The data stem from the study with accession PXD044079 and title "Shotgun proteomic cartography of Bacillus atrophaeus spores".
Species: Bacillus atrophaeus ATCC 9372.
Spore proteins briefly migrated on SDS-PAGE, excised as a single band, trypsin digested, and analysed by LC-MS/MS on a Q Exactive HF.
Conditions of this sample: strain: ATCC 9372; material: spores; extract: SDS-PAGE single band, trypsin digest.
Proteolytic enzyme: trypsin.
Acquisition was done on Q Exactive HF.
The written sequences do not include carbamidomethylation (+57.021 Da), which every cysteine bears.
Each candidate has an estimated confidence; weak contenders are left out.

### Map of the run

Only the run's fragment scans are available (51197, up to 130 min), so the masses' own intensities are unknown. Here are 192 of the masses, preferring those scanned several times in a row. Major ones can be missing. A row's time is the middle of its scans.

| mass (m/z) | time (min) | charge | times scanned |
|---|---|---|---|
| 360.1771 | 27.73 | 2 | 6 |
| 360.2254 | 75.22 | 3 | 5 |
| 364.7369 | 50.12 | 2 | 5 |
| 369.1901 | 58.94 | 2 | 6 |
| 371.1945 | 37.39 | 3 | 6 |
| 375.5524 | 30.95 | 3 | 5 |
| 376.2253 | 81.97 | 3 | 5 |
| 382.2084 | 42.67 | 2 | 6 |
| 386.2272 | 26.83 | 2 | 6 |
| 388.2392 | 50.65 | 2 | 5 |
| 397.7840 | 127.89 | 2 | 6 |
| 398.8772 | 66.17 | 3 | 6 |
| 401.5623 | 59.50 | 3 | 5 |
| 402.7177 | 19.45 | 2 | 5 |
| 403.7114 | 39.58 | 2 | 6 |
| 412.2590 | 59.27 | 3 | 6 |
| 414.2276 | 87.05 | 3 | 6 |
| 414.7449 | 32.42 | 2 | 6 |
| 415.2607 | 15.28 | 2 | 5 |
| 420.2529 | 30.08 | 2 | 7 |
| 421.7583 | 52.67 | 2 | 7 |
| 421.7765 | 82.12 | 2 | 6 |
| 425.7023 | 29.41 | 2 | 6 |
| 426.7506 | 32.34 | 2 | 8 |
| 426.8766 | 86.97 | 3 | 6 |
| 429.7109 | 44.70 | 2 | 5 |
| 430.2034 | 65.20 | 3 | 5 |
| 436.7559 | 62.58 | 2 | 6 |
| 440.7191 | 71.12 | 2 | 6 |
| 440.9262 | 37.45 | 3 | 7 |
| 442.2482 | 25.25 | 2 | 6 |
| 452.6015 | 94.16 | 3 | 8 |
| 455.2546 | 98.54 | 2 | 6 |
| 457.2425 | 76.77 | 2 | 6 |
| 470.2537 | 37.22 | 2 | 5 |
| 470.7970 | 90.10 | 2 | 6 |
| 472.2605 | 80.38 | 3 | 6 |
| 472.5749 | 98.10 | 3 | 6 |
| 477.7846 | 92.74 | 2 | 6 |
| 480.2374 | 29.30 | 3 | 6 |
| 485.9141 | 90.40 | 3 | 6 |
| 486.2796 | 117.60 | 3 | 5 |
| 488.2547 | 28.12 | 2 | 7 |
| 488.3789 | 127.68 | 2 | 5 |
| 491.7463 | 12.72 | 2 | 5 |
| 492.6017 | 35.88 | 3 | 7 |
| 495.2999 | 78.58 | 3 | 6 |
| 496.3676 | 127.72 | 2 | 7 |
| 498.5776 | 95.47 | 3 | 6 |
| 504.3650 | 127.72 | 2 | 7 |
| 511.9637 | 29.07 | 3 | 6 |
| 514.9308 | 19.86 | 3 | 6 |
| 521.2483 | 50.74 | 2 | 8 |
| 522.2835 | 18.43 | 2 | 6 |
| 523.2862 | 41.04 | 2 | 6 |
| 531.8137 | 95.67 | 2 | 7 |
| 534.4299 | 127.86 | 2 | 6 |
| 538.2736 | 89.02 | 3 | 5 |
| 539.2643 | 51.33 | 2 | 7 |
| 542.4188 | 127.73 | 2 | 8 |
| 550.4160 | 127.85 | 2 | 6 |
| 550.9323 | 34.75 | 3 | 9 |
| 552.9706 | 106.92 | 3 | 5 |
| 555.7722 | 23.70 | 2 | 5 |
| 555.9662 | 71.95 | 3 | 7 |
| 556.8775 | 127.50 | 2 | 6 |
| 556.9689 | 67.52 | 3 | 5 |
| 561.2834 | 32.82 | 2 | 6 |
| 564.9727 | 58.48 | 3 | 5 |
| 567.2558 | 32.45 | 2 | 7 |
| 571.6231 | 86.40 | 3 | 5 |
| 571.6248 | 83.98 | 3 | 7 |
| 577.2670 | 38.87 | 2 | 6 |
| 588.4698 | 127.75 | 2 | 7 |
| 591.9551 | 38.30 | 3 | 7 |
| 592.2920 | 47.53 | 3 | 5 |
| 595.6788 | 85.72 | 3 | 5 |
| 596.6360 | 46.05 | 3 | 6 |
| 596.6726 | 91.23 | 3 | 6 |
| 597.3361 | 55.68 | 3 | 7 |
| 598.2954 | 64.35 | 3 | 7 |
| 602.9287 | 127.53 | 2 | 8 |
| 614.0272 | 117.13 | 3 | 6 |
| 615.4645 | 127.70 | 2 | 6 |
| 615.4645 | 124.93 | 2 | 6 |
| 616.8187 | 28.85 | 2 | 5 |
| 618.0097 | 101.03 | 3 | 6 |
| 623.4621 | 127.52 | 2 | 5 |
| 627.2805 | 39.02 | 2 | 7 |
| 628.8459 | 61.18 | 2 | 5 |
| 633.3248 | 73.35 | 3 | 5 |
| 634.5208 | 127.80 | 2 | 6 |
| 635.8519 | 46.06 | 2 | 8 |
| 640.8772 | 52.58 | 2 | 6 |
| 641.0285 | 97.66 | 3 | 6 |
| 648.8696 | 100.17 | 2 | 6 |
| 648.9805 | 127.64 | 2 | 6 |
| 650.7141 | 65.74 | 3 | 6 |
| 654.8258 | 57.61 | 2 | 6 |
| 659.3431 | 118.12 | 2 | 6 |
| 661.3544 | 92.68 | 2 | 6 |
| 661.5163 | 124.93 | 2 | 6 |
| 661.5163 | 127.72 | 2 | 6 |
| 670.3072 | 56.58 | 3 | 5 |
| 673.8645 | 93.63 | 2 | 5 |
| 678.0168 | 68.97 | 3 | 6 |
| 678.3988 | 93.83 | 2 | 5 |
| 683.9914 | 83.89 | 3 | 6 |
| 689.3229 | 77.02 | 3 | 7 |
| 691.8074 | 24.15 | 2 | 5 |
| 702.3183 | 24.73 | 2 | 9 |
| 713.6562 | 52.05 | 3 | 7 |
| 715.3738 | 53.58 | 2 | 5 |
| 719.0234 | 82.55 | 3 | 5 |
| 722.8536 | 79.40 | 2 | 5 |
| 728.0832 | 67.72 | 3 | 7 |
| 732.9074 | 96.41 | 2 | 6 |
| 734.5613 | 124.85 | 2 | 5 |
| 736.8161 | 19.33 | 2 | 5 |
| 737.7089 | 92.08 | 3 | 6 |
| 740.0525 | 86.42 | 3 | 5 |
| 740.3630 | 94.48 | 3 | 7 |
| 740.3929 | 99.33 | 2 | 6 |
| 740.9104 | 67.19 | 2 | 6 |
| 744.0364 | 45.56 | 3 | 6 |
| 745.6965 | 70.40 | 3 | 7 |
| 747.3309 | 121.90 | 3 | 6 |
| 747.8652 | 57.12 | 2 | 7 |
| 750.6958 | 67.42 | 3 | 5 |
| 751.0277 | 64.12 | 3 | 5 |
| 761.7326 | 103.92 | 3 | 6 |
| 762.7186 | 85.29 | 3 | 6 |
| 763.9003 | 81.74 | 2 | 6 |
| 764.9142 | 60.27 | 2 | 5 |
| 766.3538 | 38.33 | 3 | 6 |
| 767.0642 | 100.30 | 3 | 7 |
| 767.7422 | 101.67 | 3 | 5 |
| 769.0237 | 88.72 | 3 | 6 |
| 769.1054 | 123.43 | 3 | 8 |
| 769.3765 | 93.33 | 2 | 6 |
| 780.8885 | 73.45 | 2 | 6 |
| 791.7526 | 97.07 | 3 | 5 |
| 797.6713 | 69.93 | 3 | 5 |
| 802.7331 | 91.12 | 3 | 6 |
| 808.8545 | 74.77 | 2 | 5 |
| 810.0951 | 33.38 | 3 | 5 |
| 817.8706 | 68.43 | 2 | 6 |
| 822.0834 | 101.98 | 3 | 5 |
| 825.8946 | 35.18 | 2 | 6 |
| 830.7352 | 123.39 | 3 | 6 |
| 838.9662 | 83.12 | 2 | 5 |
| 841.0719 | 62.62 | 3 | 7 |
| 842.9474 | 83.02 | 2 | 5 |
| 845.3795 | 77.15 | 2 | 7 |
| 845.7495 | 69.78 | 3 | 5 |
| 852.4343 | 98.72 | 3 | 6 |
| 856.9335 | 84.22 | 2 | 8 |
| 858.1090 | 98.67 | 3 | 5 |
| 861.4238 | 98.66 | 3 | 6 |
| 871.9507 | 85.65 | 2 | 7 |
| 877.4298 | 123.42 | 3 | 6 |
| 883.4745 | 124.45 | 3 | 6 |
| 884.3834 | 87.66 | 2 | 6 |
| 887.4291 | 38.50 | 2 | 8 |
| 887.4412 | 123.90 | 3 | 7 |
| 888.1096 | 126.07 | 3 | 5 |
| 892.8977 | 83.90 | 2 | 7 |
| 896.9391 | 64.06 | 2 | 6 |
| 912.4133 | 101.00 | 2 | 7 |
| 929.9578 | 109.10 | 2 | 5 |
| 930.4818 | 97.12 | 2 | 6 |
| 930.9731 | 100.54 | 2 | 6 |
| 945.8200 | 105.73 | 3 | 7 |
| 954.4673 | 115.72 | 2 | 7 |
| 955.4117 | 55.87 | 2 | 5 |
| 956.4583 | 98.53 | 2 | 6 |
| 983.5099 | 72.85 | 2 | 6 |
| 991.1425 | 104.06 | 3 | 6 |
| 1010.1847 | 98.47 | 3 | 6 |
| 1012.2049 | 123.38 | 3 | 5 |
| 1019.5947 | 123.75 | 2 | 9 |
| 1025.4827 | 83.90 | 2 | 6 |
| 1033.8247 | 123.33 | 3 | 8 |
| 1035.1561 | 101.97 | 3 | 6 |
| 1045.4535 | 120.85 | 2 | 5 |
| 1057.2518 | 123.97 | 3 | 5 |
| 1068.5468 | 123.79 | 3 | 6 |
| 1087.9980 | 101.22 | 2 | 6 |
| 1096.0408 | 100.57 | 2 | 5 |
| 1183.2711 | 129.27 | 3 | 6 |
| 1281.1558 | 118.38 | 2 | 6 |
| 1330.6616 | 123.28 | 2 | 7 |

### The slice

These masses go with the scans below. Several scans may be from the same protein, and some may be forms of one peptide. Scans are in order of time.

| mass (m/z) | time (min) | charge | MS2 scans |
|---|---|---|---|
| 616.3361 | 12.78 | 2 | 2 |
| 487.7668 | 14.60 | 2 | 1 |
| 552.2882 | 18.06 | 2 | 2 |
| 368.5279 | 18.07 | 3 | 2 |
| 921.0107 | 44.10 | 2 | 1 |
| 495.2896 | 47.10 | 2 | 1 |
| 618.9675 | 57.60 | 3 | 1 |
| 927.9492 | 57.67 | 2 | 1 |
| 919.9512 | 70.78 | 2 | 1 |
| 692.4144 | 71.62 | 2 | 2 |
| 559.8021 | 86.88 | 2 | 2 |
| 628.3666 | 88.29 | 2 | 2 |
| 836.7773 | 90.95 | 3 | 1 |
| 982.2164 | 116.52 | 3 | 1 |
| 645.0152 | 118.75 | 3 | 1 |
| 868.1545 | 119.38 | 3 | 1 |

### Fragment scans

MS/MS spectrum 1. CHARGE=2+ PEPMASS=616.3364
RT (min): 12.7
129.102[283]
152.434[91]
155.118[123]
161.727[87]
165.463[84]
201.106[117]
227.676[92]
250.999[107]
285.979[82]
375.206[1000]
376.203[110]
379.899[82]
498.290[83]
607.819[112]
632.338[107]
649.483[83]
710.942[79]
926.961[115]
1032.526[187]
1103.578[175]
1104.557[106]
Explained peaks: 129.102 -> y1-H2O, 607.819 -> p-NH3++, 632.338 -> y5, 1032.526 -> y9, 1103.578 -> y10
Putative peptide: KAATLDEAREK
Confidence: 90%
Competing matches: none close

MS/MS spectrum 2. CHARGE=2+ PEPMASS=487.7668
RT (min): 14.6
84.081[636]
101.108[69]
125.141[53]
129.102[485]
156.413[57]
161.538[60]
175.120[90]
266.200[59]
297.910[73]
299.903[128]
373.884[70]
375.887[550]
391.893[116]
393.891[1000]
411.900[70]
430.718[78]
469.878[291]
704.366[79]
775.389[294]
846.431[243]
Explained peaks: 84.081 -> immonium K-NH3, 101.108 -> a1, 175.120 -> y1, 704.366 -> y6, 775.389 -> y7, 846.431 -> y8
Putative peptide: KAATLDEAR
Confidence: 99%
Competing matches: none close

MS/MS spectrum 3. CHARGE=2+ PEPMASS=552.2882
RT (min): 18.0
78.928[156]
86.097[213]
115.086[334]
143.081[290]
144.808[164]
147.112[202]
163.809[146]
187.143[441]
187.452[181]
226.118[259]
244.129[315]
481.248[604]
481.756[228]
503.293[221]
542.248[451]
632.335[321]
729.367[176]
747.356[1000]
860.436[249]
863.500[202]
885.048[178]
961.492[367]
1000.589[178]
Explained peaks: 86.097 -> immonium L/I, 115.086 -> a2, 143.081 -> b2, 147.112 -> y1, 226.118 -> b3-H2O, 244.129 -> b3, 481.248 -> y8++, 503.293 -> y4, 632.335 -> y5, 747.356 -> y6, 860.436 -> y7, 961.492 -> y8
Putative peptide: AATLDEAREK
Confidence: 99%
Competing matches: none close

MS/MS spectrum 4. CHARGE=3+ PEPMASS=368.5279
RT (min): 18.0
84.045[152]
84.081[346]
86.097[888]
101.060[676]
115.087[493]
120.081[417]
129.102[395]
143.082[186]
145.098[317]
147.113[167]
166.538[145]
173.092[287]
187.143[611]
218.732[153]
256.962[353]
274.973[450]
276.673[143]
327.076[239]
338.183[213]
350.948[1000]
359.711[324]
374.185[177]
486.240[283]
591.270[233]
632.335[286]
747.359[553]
The same neutral mass as scan 3, in a different charge state and at about the same time. Recurring here: that scan's b2, y1, y5 and y6.
Explained peaks: 84.045 -> immonium E-H2O, 84.081 -> immonium K-NH3, 86.097 -> immonium L/I, 115.087 -> a2, 129.102 -> y1-H2O, 143.082 -> b2, 147.113 -> y1, 374.185 -> y6++, 632.335 -> y5, 747.359 -> y6
Putative peptide: AATLDEAREK
Confidence: 90%
Competing matches: none close

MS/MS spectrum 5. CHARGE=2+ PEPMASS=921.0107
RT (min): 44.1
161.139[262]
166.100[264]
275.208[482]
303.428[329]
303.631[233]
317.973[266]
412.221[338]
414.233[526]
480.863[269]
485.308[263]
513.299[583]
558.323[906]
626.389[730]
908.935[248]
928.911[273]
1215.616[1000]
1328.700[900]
Explained peaks: 275.208 -> y2, 414.233 -> b4, 485.308 -> a5, 513.299 -> b5, 558.323 -> y5, 626.389 -> b6, 1215.616 -> y12, 1328.700 -> y13
Putative peptide: DKVAVIGQSGNLTPADKK
Confidence: 90%
Competing matches: none close

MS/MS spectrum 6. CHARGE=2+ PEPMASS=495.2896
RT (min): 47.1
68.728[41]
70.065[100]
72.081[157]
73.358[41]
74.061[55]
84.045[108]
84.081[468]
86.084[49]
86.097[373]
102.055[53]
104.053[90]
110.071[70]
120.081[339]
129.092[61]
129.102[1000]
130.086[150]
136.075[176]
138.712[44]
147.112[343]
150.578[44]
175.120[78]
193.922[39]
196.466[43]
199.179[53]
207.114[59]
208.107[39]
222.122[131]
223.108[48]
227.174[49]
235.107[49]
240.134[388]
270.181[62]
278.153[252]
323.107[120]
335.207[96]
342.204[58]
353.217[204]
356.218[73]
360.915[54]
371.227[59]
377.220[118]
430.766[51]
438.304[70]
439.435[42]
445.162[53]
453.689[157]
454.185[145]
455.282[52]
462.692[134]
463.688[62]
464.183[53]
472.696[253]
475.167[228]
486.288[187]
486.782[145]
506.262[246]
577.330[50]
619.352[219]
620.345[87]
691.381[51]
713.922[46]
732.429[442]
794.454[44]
Explained peaks: 72.081 -> immonium V, 84.045 -> immonium E-H2O, 84.081 -> immonium K-NH3, 86.097 -> immonium L/I, 102.055 -> a1, 104.053 -> immonium M, 129.102 -> y1-H2O, 130.086 -> y1-NH3, 147.112 -> y1, 199.179 -> internal LI-CO, 227.174 -> internal LI, 240.134 -> b2-H2O, 278.153 -> y2, 353.217 -> b3-H2O, 356.218 -> internal LIE, 371.227 -> b3, 377.220 -> y3, 430.766 -> y7++, 455.282 -> internal LIEV, 506.262 -> y4, 619.352 -> y5, 732.429 -> y6
Putative peptide: EKLIEVMK
Confidence: 99%
Competing matches: none close

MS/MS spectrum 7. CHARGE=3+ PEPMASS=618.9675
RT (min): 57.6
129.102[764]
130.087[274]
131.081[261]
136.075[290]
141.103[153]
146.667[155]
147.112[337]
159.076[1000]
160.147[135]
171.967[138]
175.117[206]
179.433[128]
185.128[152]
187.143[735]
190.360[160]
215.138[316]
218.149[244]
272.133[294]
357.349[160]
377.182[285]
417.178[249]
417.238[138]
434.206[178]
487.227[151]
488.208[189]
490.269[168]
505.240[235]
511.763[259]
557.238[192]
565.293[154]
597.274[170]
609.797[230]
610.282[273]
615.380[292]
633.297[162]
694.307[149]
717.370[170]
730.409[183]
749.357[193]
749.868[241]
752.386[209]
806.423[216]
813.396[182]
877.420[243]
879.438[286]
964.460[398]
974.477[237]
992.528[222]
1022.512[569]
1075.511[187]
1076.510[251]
Explained peaks: 129.102 -> y1-H2O, 130.087 -> y1-NH3, 131.081 -> a2, 147.112 -> y1, 159.076 -> b2, 218.149 -> y2, 377.182 -> internal M[Oxidation]KT, 487.227 -> b6-H2O, 505.240 -> b6, 615.380 -> y6, 717.370 -> y13-CH4SO++, 730.409 -> y7, 749.357 -> y13++, 813.396 -> y15++, 877.420 -> y17++, 974.477 -> y9, 1075.511 -> y10, 1076.510 -> y10 isotope
Putative peptide: TGAGAFM[Oxidation]KTDEDAVNLAK
Confidence: 99%
Competing matches: none close

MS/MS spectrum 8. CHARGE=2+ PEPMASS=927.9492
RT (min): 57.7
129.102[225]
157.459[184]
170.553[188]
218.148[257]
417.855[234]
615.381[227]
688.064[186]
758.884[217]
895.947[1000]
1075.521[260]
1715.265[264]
Same neutral mass as scan 7, in a different charge state and at about the same time. The peaks in common include scan 7's y2, y6 and y10.
Explained peaks: 129.102 -> y1-H2O, 218.148 -> y2, 615.381 -> y6, 895.947 -> p-CH4SO++, 1075.521 -> y10
Putative peptide: TGAGAFM[Oxidation]KTDEDAVNLAK
Confidence: 60%
Competing matches: none close

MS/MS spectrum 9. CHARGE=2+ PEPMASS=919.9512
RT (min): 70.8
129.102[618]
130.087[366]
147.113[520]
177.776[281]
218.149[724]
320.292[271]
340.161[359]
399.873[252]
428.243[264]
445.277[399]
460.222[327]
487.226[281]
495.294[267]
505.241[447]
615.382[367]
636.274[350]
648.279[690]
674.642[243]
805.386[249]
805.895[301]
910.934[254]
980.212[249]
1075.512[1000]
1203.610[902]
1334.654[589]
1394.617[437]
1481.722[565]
Relative to scan 7, this peptide measures about 15.99 Da lighter. Shared peaks include scan 7's b6, y1, y2, y6 and y10. Shifted by that mass, divided by the ion's charge: that scan's y15++ to 805.386.
Explained peaks: 129.102 -> y1-H2O, 130.087 -> y1-NH3, 147.113 -> y1, 218.149 -> y2, 340.161 -> b5-H2O, 428.243 -> y4-NH3, 445.277 -> y4, 487.226 -> b6-H2O, 505.241 -> b6, 615.382 -> y6, 636.274 -> b7, 648.279 -> b13++, 805.386 -> y15++, 805.895 -> y15++ isotope, 910.934 -> p-H2O++, 1075.512 -> y10, 1203.610 -> y11, 1334.654 -> y12, 1394.617 -> b14, 1481.722 -> y13
Putative peptide: TGAGAFMKTDEDAVNLAK
Confidence: 99%
Competing matches: none close

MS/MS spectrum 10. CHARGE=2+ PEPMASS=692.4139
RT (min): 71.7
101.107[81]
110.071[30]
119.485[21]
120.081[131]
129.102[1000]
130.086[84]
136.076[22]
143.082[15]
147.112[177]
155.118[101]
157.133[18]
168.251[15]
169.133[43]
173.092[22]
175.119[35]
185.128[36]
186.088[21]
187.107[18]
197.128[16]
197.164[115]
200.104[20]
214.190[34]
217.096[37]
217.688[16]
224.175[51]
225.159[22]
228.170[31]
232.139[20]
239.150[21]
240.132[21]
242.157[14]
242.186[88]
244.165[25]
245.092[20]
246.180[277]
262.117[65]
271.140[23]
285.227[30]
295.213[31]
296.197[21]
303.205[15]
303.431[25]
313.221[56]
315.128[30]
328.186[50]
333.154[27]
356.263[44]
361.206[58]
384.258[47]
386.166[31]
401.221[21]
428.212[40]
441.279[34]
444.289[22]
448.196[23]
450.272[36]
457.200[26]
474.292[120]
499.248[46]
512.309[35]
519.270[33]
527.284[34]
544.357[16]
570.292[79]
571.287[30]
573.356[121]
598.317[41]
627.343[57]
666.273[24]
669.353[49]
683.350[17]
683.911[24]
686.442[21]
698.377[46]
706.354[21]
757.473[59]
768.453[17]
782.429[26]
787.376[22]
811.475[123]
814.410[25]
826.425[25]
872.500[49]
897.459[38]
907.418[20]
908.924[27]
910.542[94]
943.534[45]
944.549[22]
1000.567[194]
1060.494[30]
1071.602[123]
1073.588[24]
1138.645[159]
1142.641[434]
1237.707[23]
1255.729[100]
Explained peaks: 101.107 -> a1, 129.102 -> y1-H2O, 130.086 -> y1-NH3, 143.082 -> internal AA, 147.112 -> y1, 157.133 -> internal IA-CO, 185.128 -> internal IA, 200.104 -> internal AAG, 214.190 -> a2, 224.175 -> b2-H2O, 225.159 -> b2-NH3, 228.170 -> y2-H2O, 242.186 -> b2, 246.180 -> y2, 271.140 -> internal AAGA, 285.227 -> a3, 295.213 -> b3-H2O, 296.197 -> b3-NH3, 313.221 -> b3, 315.128 -> internal AGAD, 328.186 -> internal VLD, 356.263 -> a4, 361.206 -> y3, 384.258 -> b4, 441.279 -> b5, 474.292 -> y4, 512.309 -> b6, 573.356 -> y5, 627.343 -> b7, 683.911 -> p-NH3++, 686.442 -> y6, 698.377 -> b8, 757.473 -> y7, 811.475 -> b9, 872.500 -> y8, 910.542 -> b10, 943.534 -> y9, 1000.567 -> y10, 1071.602 -> y11, 1138.645 -> b12, 1142.641 -> y12, 1237.707 -> b13, 1255.729 -> y13
Putative peptide: KIAAGADAIVLDVK
Confidence: 99%
Competing matches: none close

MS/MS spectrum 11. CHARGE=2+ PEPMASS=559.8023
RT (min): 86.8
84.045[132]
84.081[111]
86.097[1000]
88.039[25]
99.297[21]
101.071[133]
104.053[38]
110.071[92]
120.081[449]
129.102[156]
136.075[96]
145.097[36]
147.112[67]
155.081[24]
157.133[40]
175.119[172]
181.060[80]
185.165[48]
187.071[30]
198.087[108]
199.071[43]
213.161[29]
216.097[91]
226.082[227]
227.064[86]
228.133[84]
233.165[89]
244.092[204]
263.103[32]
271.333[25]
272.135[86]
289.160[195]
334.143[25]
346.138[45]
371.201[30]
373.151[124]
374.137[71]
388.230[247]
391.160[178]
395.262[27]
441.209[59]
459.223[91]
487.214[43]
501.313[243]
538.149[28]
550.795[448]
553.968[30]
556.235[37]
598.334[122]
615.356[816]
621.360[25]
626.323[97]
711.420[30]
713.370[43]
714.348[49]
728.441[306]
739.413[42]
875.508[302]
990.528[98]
Explained peaks: 84.045 -> immonium Q-NH3, 86.097 -> immonium L/I, 88.039 -> immonium D, 101.071 -> a1, 120.081 -> immonium F, 175.119 -> y1, 185.165 -> internal LV-CO, 213.161 -> internal LV, 216.097 -> a2, 226.082 -> b2-H2O, 227.064 -> b2-NH3, 228.133 -> internal IN, 244.092 -> b2, 263.103 -> internal DF, 272.135 -> y2-NH3, 289.160 -> y2, 371.201 -> y3-NH3, 373.151 -> b3-H2O, 374.137 -> b3-NH3, 388.230 -> y3, 391.160 -> b3, 487.214 -> b4-NH3, 501.313 -> y4, 550.795 -> p-H2O++, 598.334 -> y5-NH3, 615.356 -> y5, 711.420 -> y6-NH3, 714.348 -> b6-NH3, 728.441 -> y6, 875.508 -> y7, 990.528 -> y8
Putative peptide: QDFINLVNR
Confidence: 99%
Competing matches: none close

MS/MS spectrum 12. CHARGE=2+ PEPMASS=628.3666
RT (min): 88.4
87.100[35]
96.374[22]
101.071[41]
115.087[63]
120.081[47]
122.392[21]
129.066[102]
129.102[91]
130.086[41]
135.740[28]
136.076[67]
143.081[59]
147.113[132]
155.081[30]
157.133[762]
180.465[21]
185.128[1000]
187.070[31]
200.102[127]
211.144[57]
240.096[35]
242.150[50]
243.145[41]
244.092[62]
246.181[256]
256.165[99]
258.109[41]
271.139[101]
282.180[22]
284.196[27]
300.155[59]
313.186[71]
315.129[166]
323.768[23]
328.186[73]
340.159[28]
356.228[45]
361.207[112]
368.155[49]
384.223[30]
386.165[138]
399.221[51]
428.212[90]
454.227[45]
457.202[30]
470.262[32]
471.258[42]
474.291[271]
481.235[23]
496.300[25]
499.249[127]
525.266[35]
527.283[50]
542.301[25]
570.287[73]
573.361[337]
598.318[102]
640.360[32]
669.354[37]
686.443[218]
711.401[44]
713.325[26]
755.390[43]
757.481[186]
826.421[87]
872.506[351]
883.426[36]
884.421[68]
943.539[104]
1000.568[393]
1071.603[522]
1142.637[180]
Relative to scan 10, the neutral mass is about 128.09 Da lighter. The peaks in common include that scan's y5, y6, y7, y8, y9, y10, y11 and y12. Shifted by that mass: that scan's b3 to 185.128 (b2 here), b4 to 256.165 (b3 here), b5 to 313.186 (b4 here), b6 to 384.223 (b5 here), b7 to 499.249 (b6 here).
Explained peaks: 101.071 -> internal AG-CO, 115.087 -> internal AA-CO, 129.066 -> internal AG, 129.102 -> y1-H2O, 130.086 -> y1-NH3, 143.081 -> internal AA, 147.113 -> y1, 157.133 -> a2, 185.128 -> b2, 187.070 -> internal AD, 200.102 -> internal AAG, 244.092 -> internal GAD, 246.181 -> y2, 256.165 -> b3, 258.109 -> internal ADA, 271.139 -> internal AAGA, 284.196 -> internal AIV, 300.155 -> internal DAI, 313.186 -> b4, 315.129 -> internal AGAD, 328.186 -> internal VLD, 356.228 -> a5, 361.207 -> y3, 384.223 -> b5, 399.221 -> internal DAIV, 471.258 -> a6, 474.291 -> y4, 481.235 -> b6-H2O, 499.249 -> b6, 570.287 -> b7, 573.361 -> y5, 686.443 -> y6, 757.481 -> y7, 872.506 -> y8, 943.539 -> y9, 1000.568 -> y10, 1071.603 -> y11, 1142.637 -> y12
Putative peptide: IAAGADAIVLDVK
Confidence: 99%
Competing matches: none close

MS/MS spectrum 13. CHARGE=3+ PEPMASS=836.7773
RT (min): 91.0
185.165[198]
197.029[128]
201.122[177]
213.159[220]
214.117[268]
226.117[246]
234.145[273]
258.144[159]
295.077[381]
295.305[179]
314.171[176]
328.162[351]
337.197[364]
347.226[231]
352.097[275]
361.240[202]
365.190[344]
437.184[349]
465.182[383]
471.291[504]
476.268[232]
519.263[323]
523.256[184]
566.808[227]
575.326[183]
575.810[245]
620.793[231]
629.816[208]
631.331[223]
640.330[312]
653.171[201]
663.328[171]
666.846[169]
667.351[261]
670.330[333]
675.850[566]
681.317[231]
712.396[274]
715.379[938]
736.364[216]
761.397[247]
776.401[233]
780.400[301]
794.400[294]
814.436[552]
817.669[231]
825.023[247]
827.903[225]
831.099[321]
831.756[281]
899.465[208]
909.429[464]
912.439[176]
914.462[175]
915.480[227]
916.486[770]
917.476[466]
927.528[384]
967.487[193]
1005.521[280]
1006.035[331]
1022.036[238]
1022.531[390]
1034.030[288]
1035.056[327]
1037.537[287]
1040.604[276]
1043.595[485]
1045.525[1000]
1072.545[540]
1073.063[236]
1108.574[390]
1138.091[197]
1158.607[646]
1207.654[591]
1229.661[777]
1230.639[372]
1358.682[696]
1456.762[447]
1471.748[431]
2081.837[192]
Explained peaks: 234.145 -> y2, 314.171 -> internal LEA, 337.197 -> a4, 347.226 -> y3, 365.190 -> b4, 476.268 -> y4, 519.263 -> b11++, 523.256 -> b6, 566.808 -> b12-H2O++, 575.326 -> y5, 575.810 -> b12++, 631.331 -> b13-H2O++, 640.330 -> b13++, 663.328 -> b8-H2O, 666.846 -> b14-H2O++, 667.351 -> b14-H2O++ isotope, 675.850 -> b14++, 681.317 -> b8, 712.396 -> y6, 776.401 -> b9-H2O, 794.400 -> b9, 831.099 -> p-NH3+++, 899.465 -> y8-NH3, 909.429 -> b10, 916.486 -> y8, 967.487 -> b19++, 1022.036 -> y19++, 1022.531 -> y19++ isotope, 1037.537 -> b11, 1045.525 -> y9, 1072.545 -> y20++, 1138.091 -> b22++, 1158.607 -> y10, 1229.661 -> y11, 1358.682 -> y12, 1471.748 -> y13
Putative peptide: GLGHTGGTIDKLEAIEGFHVELSK
Confidence: 99%
Competing matches: none close

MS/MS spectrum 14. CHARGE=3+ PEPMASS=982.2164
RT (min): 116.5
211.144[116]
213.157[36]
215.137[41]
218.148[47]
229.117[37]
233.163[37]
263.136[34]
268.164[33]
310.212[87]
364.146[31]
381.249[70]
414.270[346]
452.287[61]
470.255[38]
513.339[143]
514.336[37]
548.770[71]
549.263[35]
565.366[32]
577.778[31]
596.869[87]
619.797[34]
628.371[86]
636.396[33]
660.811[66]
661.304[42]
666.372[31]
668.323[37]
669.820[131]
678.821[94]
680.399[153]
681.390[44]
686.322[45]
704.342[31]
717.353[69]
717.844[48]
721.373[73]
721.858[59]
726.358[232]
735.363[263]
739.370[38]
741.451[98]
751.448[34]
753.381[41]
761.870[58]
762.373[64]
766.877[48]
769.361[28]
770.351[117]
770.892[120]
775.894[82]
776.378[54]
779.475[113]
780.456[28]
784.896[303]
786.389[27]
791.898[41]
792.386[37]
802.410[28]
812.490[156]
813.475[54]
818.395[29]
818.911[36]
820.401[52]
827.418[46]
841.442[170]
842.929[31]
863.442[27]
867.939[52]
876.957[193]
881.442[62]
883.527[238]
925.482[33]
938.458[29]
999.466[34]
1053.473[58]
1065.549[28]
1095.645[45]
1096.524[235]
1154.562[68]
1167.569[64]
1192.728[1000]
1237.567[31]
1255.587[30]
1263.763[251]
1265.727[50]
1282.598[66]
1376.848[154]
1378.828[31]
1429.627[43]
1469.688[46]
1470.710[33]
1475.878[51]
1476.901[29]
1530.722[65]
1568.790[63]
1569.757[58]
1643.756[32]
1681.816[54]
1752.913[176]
Explained peaks: 211.144 -> internal PL, 215.137 -> internal TL, 218.148 -> y2, 229.117 -> internal LD, 268.164 -> internal PVA, 310.212 -> internal PLV, 381.249 -> internal VLAP, 414.270 -> y4, 452.287 -> internal PLVAA, 513.339 -> y5, 565.366 -> internal PLVAAL, 577.778 -> b12++, 596.869 -> y12++, 628.371 -> y6, 669.820 -> b14-H2O++, 678.821 -> b14++, 726.358 -> b15-H2O++, 735.363 -> b15++, 741.451 -> y7, 775.894 -> b16-H2O++, 776.378 -> b16-NH3++, 784.896 -> b16++, 812.490 -> y8, 841.442 -> b17++, 863.442 -> b9-H2O, 876.957 -> b18++, 881.442 -> b9, 883.527 -> y9, 925.482 -> b19++, 938.458 -> b10, 1192.728 -> y12, 1237.567 -> b13-H2O, 1255.587 -> b13, 1263.763 -> y13, 1376.848 -> y14, 1568.790 -> b16, 1752.913 -> b18
Putative peptide: VDKHSTGGVGDTTTLVLAPLVAALDVPVAK
Confidence: 99%
Competing matches: none close

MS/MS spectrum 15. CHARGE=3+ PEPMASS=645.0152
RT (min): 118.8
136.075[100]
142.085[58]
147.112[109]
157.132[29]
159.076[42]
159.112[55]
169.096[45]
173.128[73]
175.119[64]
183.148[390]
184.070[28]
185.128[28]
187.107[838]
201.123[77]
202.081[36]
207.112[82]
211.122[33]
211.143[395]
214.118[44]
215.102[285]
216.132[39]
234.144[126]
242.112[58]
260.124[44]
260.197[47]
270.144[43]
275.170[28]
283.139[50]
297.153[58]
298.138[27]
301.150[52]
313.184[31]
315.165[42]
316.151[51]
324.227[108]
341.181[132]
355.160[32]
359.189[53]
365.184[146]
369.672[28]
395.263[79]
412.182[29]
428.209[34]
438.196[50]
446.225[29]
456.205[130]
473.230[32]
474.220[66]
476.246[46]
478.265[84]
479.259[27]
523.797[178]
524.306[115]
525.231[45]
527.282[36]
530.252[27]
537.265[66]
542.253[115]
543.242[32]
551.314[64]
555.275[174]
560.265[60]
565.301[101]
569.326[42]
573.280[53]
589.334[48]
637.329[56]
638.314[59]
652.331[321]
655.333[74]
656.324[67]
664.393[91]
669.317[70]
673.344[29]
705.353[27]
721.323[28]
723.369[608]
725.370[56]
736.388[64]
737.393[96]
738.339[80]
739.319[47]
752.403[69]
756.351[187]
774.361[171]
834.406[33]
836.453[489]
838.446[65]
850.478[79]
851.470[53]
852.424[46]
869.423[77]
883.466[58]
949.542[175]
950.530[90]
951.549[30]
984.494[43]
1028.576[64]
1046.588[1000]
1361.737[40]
Explained peaks: 147.112 -> y1, 157.132 -> internal IA-CO, 159.076 -> internal TG, 173.128 -> internal VT-CO, 183.148 -> internal IP-CO, 184.070 -> internal NS-H2O, 185.128 -> internal IA, 187.107 -> a2, 201.123 -> internal VT, 202.081 -> internal NS, 211.143 -> internal IP, 214.118 -> internal VN, 215.102 -> b2, 216.132 -> y2-H2O, 234.144 -> y2, 242.112 -> internal TGT-H2O, 260.124 -> internal TGT, 283.139 -> internal VNS-H2O, 297.153 -> internal TVN-H2O, 298.138 -> b3-H2O, 301.150 -> internal VNS, 315.165 -> internal TVN, 316.151 -> b3, 324.227 -> internal IPL, 355.160 -> b4-H2O, 359.189 -> internal VTGT, 365.184 -> y3, 395.263 -> internal PLIA, 446.225 -> a5, 456.205 -> b5-H2O, 474.220 -> b5, 478.265 -> y4, 523.797 -> y10++, 555.275 -> b6-H2O, 565.301 -> y5, 569.326 -> internal PLIASS, 652.331 -> y6, 669.317 -> b7-H2O, 705.353 -> y7-H2O, 723.369 -> y7, 756.351 -> b8-H2O, 774.361 -> b8, 836.453 -> y8, 949.542 -> y9, 984.494 -> b10, 1028.576 -> y10-H2O, 1046.588 -> y10
Putative peptide: DVTGTVNSIPLIASSIMSK
Confidence: 99%
Competing matches: none close

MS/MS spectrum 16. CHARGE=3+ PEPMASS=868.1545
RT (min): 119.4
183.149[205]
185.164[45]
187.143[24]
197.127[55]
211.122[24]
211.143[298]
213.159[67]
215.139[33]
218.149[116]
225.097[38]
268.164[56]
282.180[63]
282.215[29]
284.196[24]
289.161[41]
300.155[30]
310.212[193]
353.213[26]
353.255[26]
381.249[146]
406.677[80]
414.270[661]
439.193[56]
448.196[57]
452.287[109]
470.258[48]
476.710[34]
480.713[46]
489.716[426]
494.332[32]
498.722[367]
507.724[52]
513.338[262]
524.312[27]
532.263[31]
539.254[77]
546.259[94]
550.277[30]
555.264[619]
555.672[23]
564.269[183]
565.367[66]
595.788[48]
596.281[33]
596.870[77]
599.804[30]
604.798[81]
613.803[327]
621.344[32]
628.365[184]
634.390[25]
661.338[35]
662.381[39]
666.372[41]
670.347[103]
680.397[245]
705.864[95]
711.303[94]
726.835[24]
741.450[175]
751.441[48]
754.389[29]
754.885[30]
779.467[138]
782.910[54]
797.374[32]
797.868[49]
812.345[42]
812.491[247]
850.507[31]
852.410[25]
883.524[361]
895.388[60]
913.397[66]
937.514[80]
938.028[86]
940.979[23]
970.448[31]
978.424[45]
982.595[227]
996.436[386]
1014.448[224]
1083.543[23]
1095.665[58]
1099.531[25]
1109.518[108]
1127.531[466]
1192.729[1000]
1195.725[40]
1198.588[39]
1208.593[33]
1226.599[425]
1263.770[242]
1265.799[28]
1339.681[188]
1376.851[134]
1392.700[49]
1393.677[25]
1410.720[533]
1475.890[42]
Compared with scan 14, this peptide measures about 342.19 Da lighter. Recurring here: that scan's y6, y7, y8, y9, y12, y12++, y13 and y14. Moved by the same mass, divided by the ion's charge: scan 14's b9 to 539.254 (b6 here), b10 to 596.281 (b7 here), b12++ to 406.677 (b9++ here), b13 to 913.397 (b10 here), b14++ to 507.724 (b11++ here).
Explained peaks: 183.149 -> internal PL-CO, 185.164 -> internal LV-CO, 187.143 -> internal TL-CO, 197.127 -> internal VP, 211.143 -> internal PL, 213.159 -> internal LV, 215.139 -> internal TL, 218.149 -> y2, 225.097 -> b2, 268.164 -> internal PVA, 282.180 -> internal LAP, 284.196 -> internal VLA, 300.155 -> internal ALD, 310.212 -> internal PLV, 381.249 -> internal VLAP, 406.677 -> b9++, 414.270 -> y4, 448.196 -> b10-H2O++, 452.287 -> internal PLVAA, 498.722 -> b11-H2O++, 507.724 -> b11++, 513.338 -> y5, 539.254 -> b6, 555.264 -> b12-H2O++, 564.269 -> b12++, 565.367 -> internal PLVAAL, 596.281 -> b7, 596.870 -> y12++, 604.798 -> b13-H2O++, 613.803 -> b13++, 628.365 -> y6, 661.338 -> b14-H2O++, 670.347 -> b14++, 705.864 -> b15++, 711.303 -> b8, 741.450 -> y7, 754.389 -> b16++, 754.885 -> b16++ isotope, 812.345 -> b9, 812.491 -> y8, 883.524 -> y9, 895.388 -> b10-H2O, 913.397 -> b10, 982.595 -> y10, 996.436 -> b11-H2O, 1014.448 -> b11, 1095.665 -> y11, 1099.531 -> a12, 1109.518 -> b12-H2O, 1127.531 -> b12, 1192.729 -> y12, 1208.593 -> b13-H2O, 1226.599 -> b13, 1263.770 -> y13, 1339.681 -> b14, 1376.851 -> y14, 1392.700 -> b15-H2O, 1410.720 -> b15
Putative peptide: HSTGGVGDTTTLVLAPLVAALDVPVAK
Confidence: 99%
Competing matches: none close

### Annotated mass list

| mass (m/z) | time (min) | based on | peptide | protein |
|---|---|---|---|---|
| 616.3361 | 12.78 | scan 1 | KAATLDEAREK | Pyrimidine-nucleoside phosphorylase (A0ABM5M2R0) |
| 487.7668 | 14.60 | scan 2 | KAATLDEAR | Pyrimidine-nucleoside phosphorylase (A0ABM5M2R0) |
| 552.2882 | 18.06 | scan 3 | AATLDEAREK | Pyrimidine-nucleoside phosphorylase (A0ABM5M2R0) |
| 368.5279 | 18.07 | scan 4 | AATLDEAREK | Pyrimidine-nucleoside phosphorylase (A0ABM5M2R0) |
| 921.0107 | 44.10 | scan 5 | DKVAVIGQSGNLTPADKK | Pyrimidine-nucleoside phosphorylase (A0ABM5M2R0) |
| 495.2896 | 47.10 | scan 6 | EKLIEVMK | Pyrimidine-nucleoside phosphorylase (A0ABM5M2R0) |
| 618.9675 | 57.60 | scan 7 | TGAGAFM[Oxidation]KTDEDAVNLAK | Pyrimidine-nucleoside phosphorylase (A0ABM5M2R0) |
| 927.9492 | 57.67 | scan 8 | TGAGAFM[Oxidation]KTDEDAVNLAK (uncertain) | Pyrimidine-nucleoside phosphorylase (A0ABM5M2R0), if the peptide is right |
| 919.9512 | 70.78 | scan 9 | TGAGAFMKTDEDAVNLAK | Pyrimidine-nucleoside phosphorylase (A0ABM5M2R0) |
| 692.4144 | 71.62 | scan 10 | KIAAGADAIVLDVK | Pyrimidine-nucleoside phosphorylase (A0ABM5M2R0) |
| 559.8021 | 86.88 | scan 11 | QDFINLVNR | Pyrimidine-nucleoside phosphorylase (A0ABM5M2R0) |
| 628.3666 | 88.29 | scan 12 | IAAGADAIVLDVK | Pyrimidine-nucleoside phosphorylase (A0ABM5M2R0) |
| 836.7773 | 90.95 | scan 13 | GLGHTGGTIDKLEAIEGFHVELSK | Pyrimidine-nucleoside phosphorylase (A0ABM5M2R0) |
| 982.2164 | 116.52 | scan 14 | VDKHSTGGVGDTTTLVLAPLVAALDVPVAK | Pyrimidine-nucleoside phosphorylase (A0ABM5M2R0) |
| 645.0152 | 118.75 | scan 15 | DVTGTVNSIPLIASSIMSK | Pyrimidine-nucleoside phosphorylase (A0ABM5M2R0) |
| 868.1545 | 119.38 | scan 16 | HSTGGVGDTTTLVLAPLVAALDVPVAK | Pyrimidine-nucleoside phosphorylase (A0ABM5M2R0) |

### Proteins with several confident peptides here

- Scans 1, 2, 3, 4, 5, 6, 7, 9, 10, 11, 12, 13, 14, 15 and 16: 13 peptides of Pyrimidine-nucleoside phosphorylase (BATR1942_17740, A0ABM5M2R0). These scans cover residues 79-108, 113-163, 169-219 and 285-301 of its 433 residues. Scan 8 may belong here too.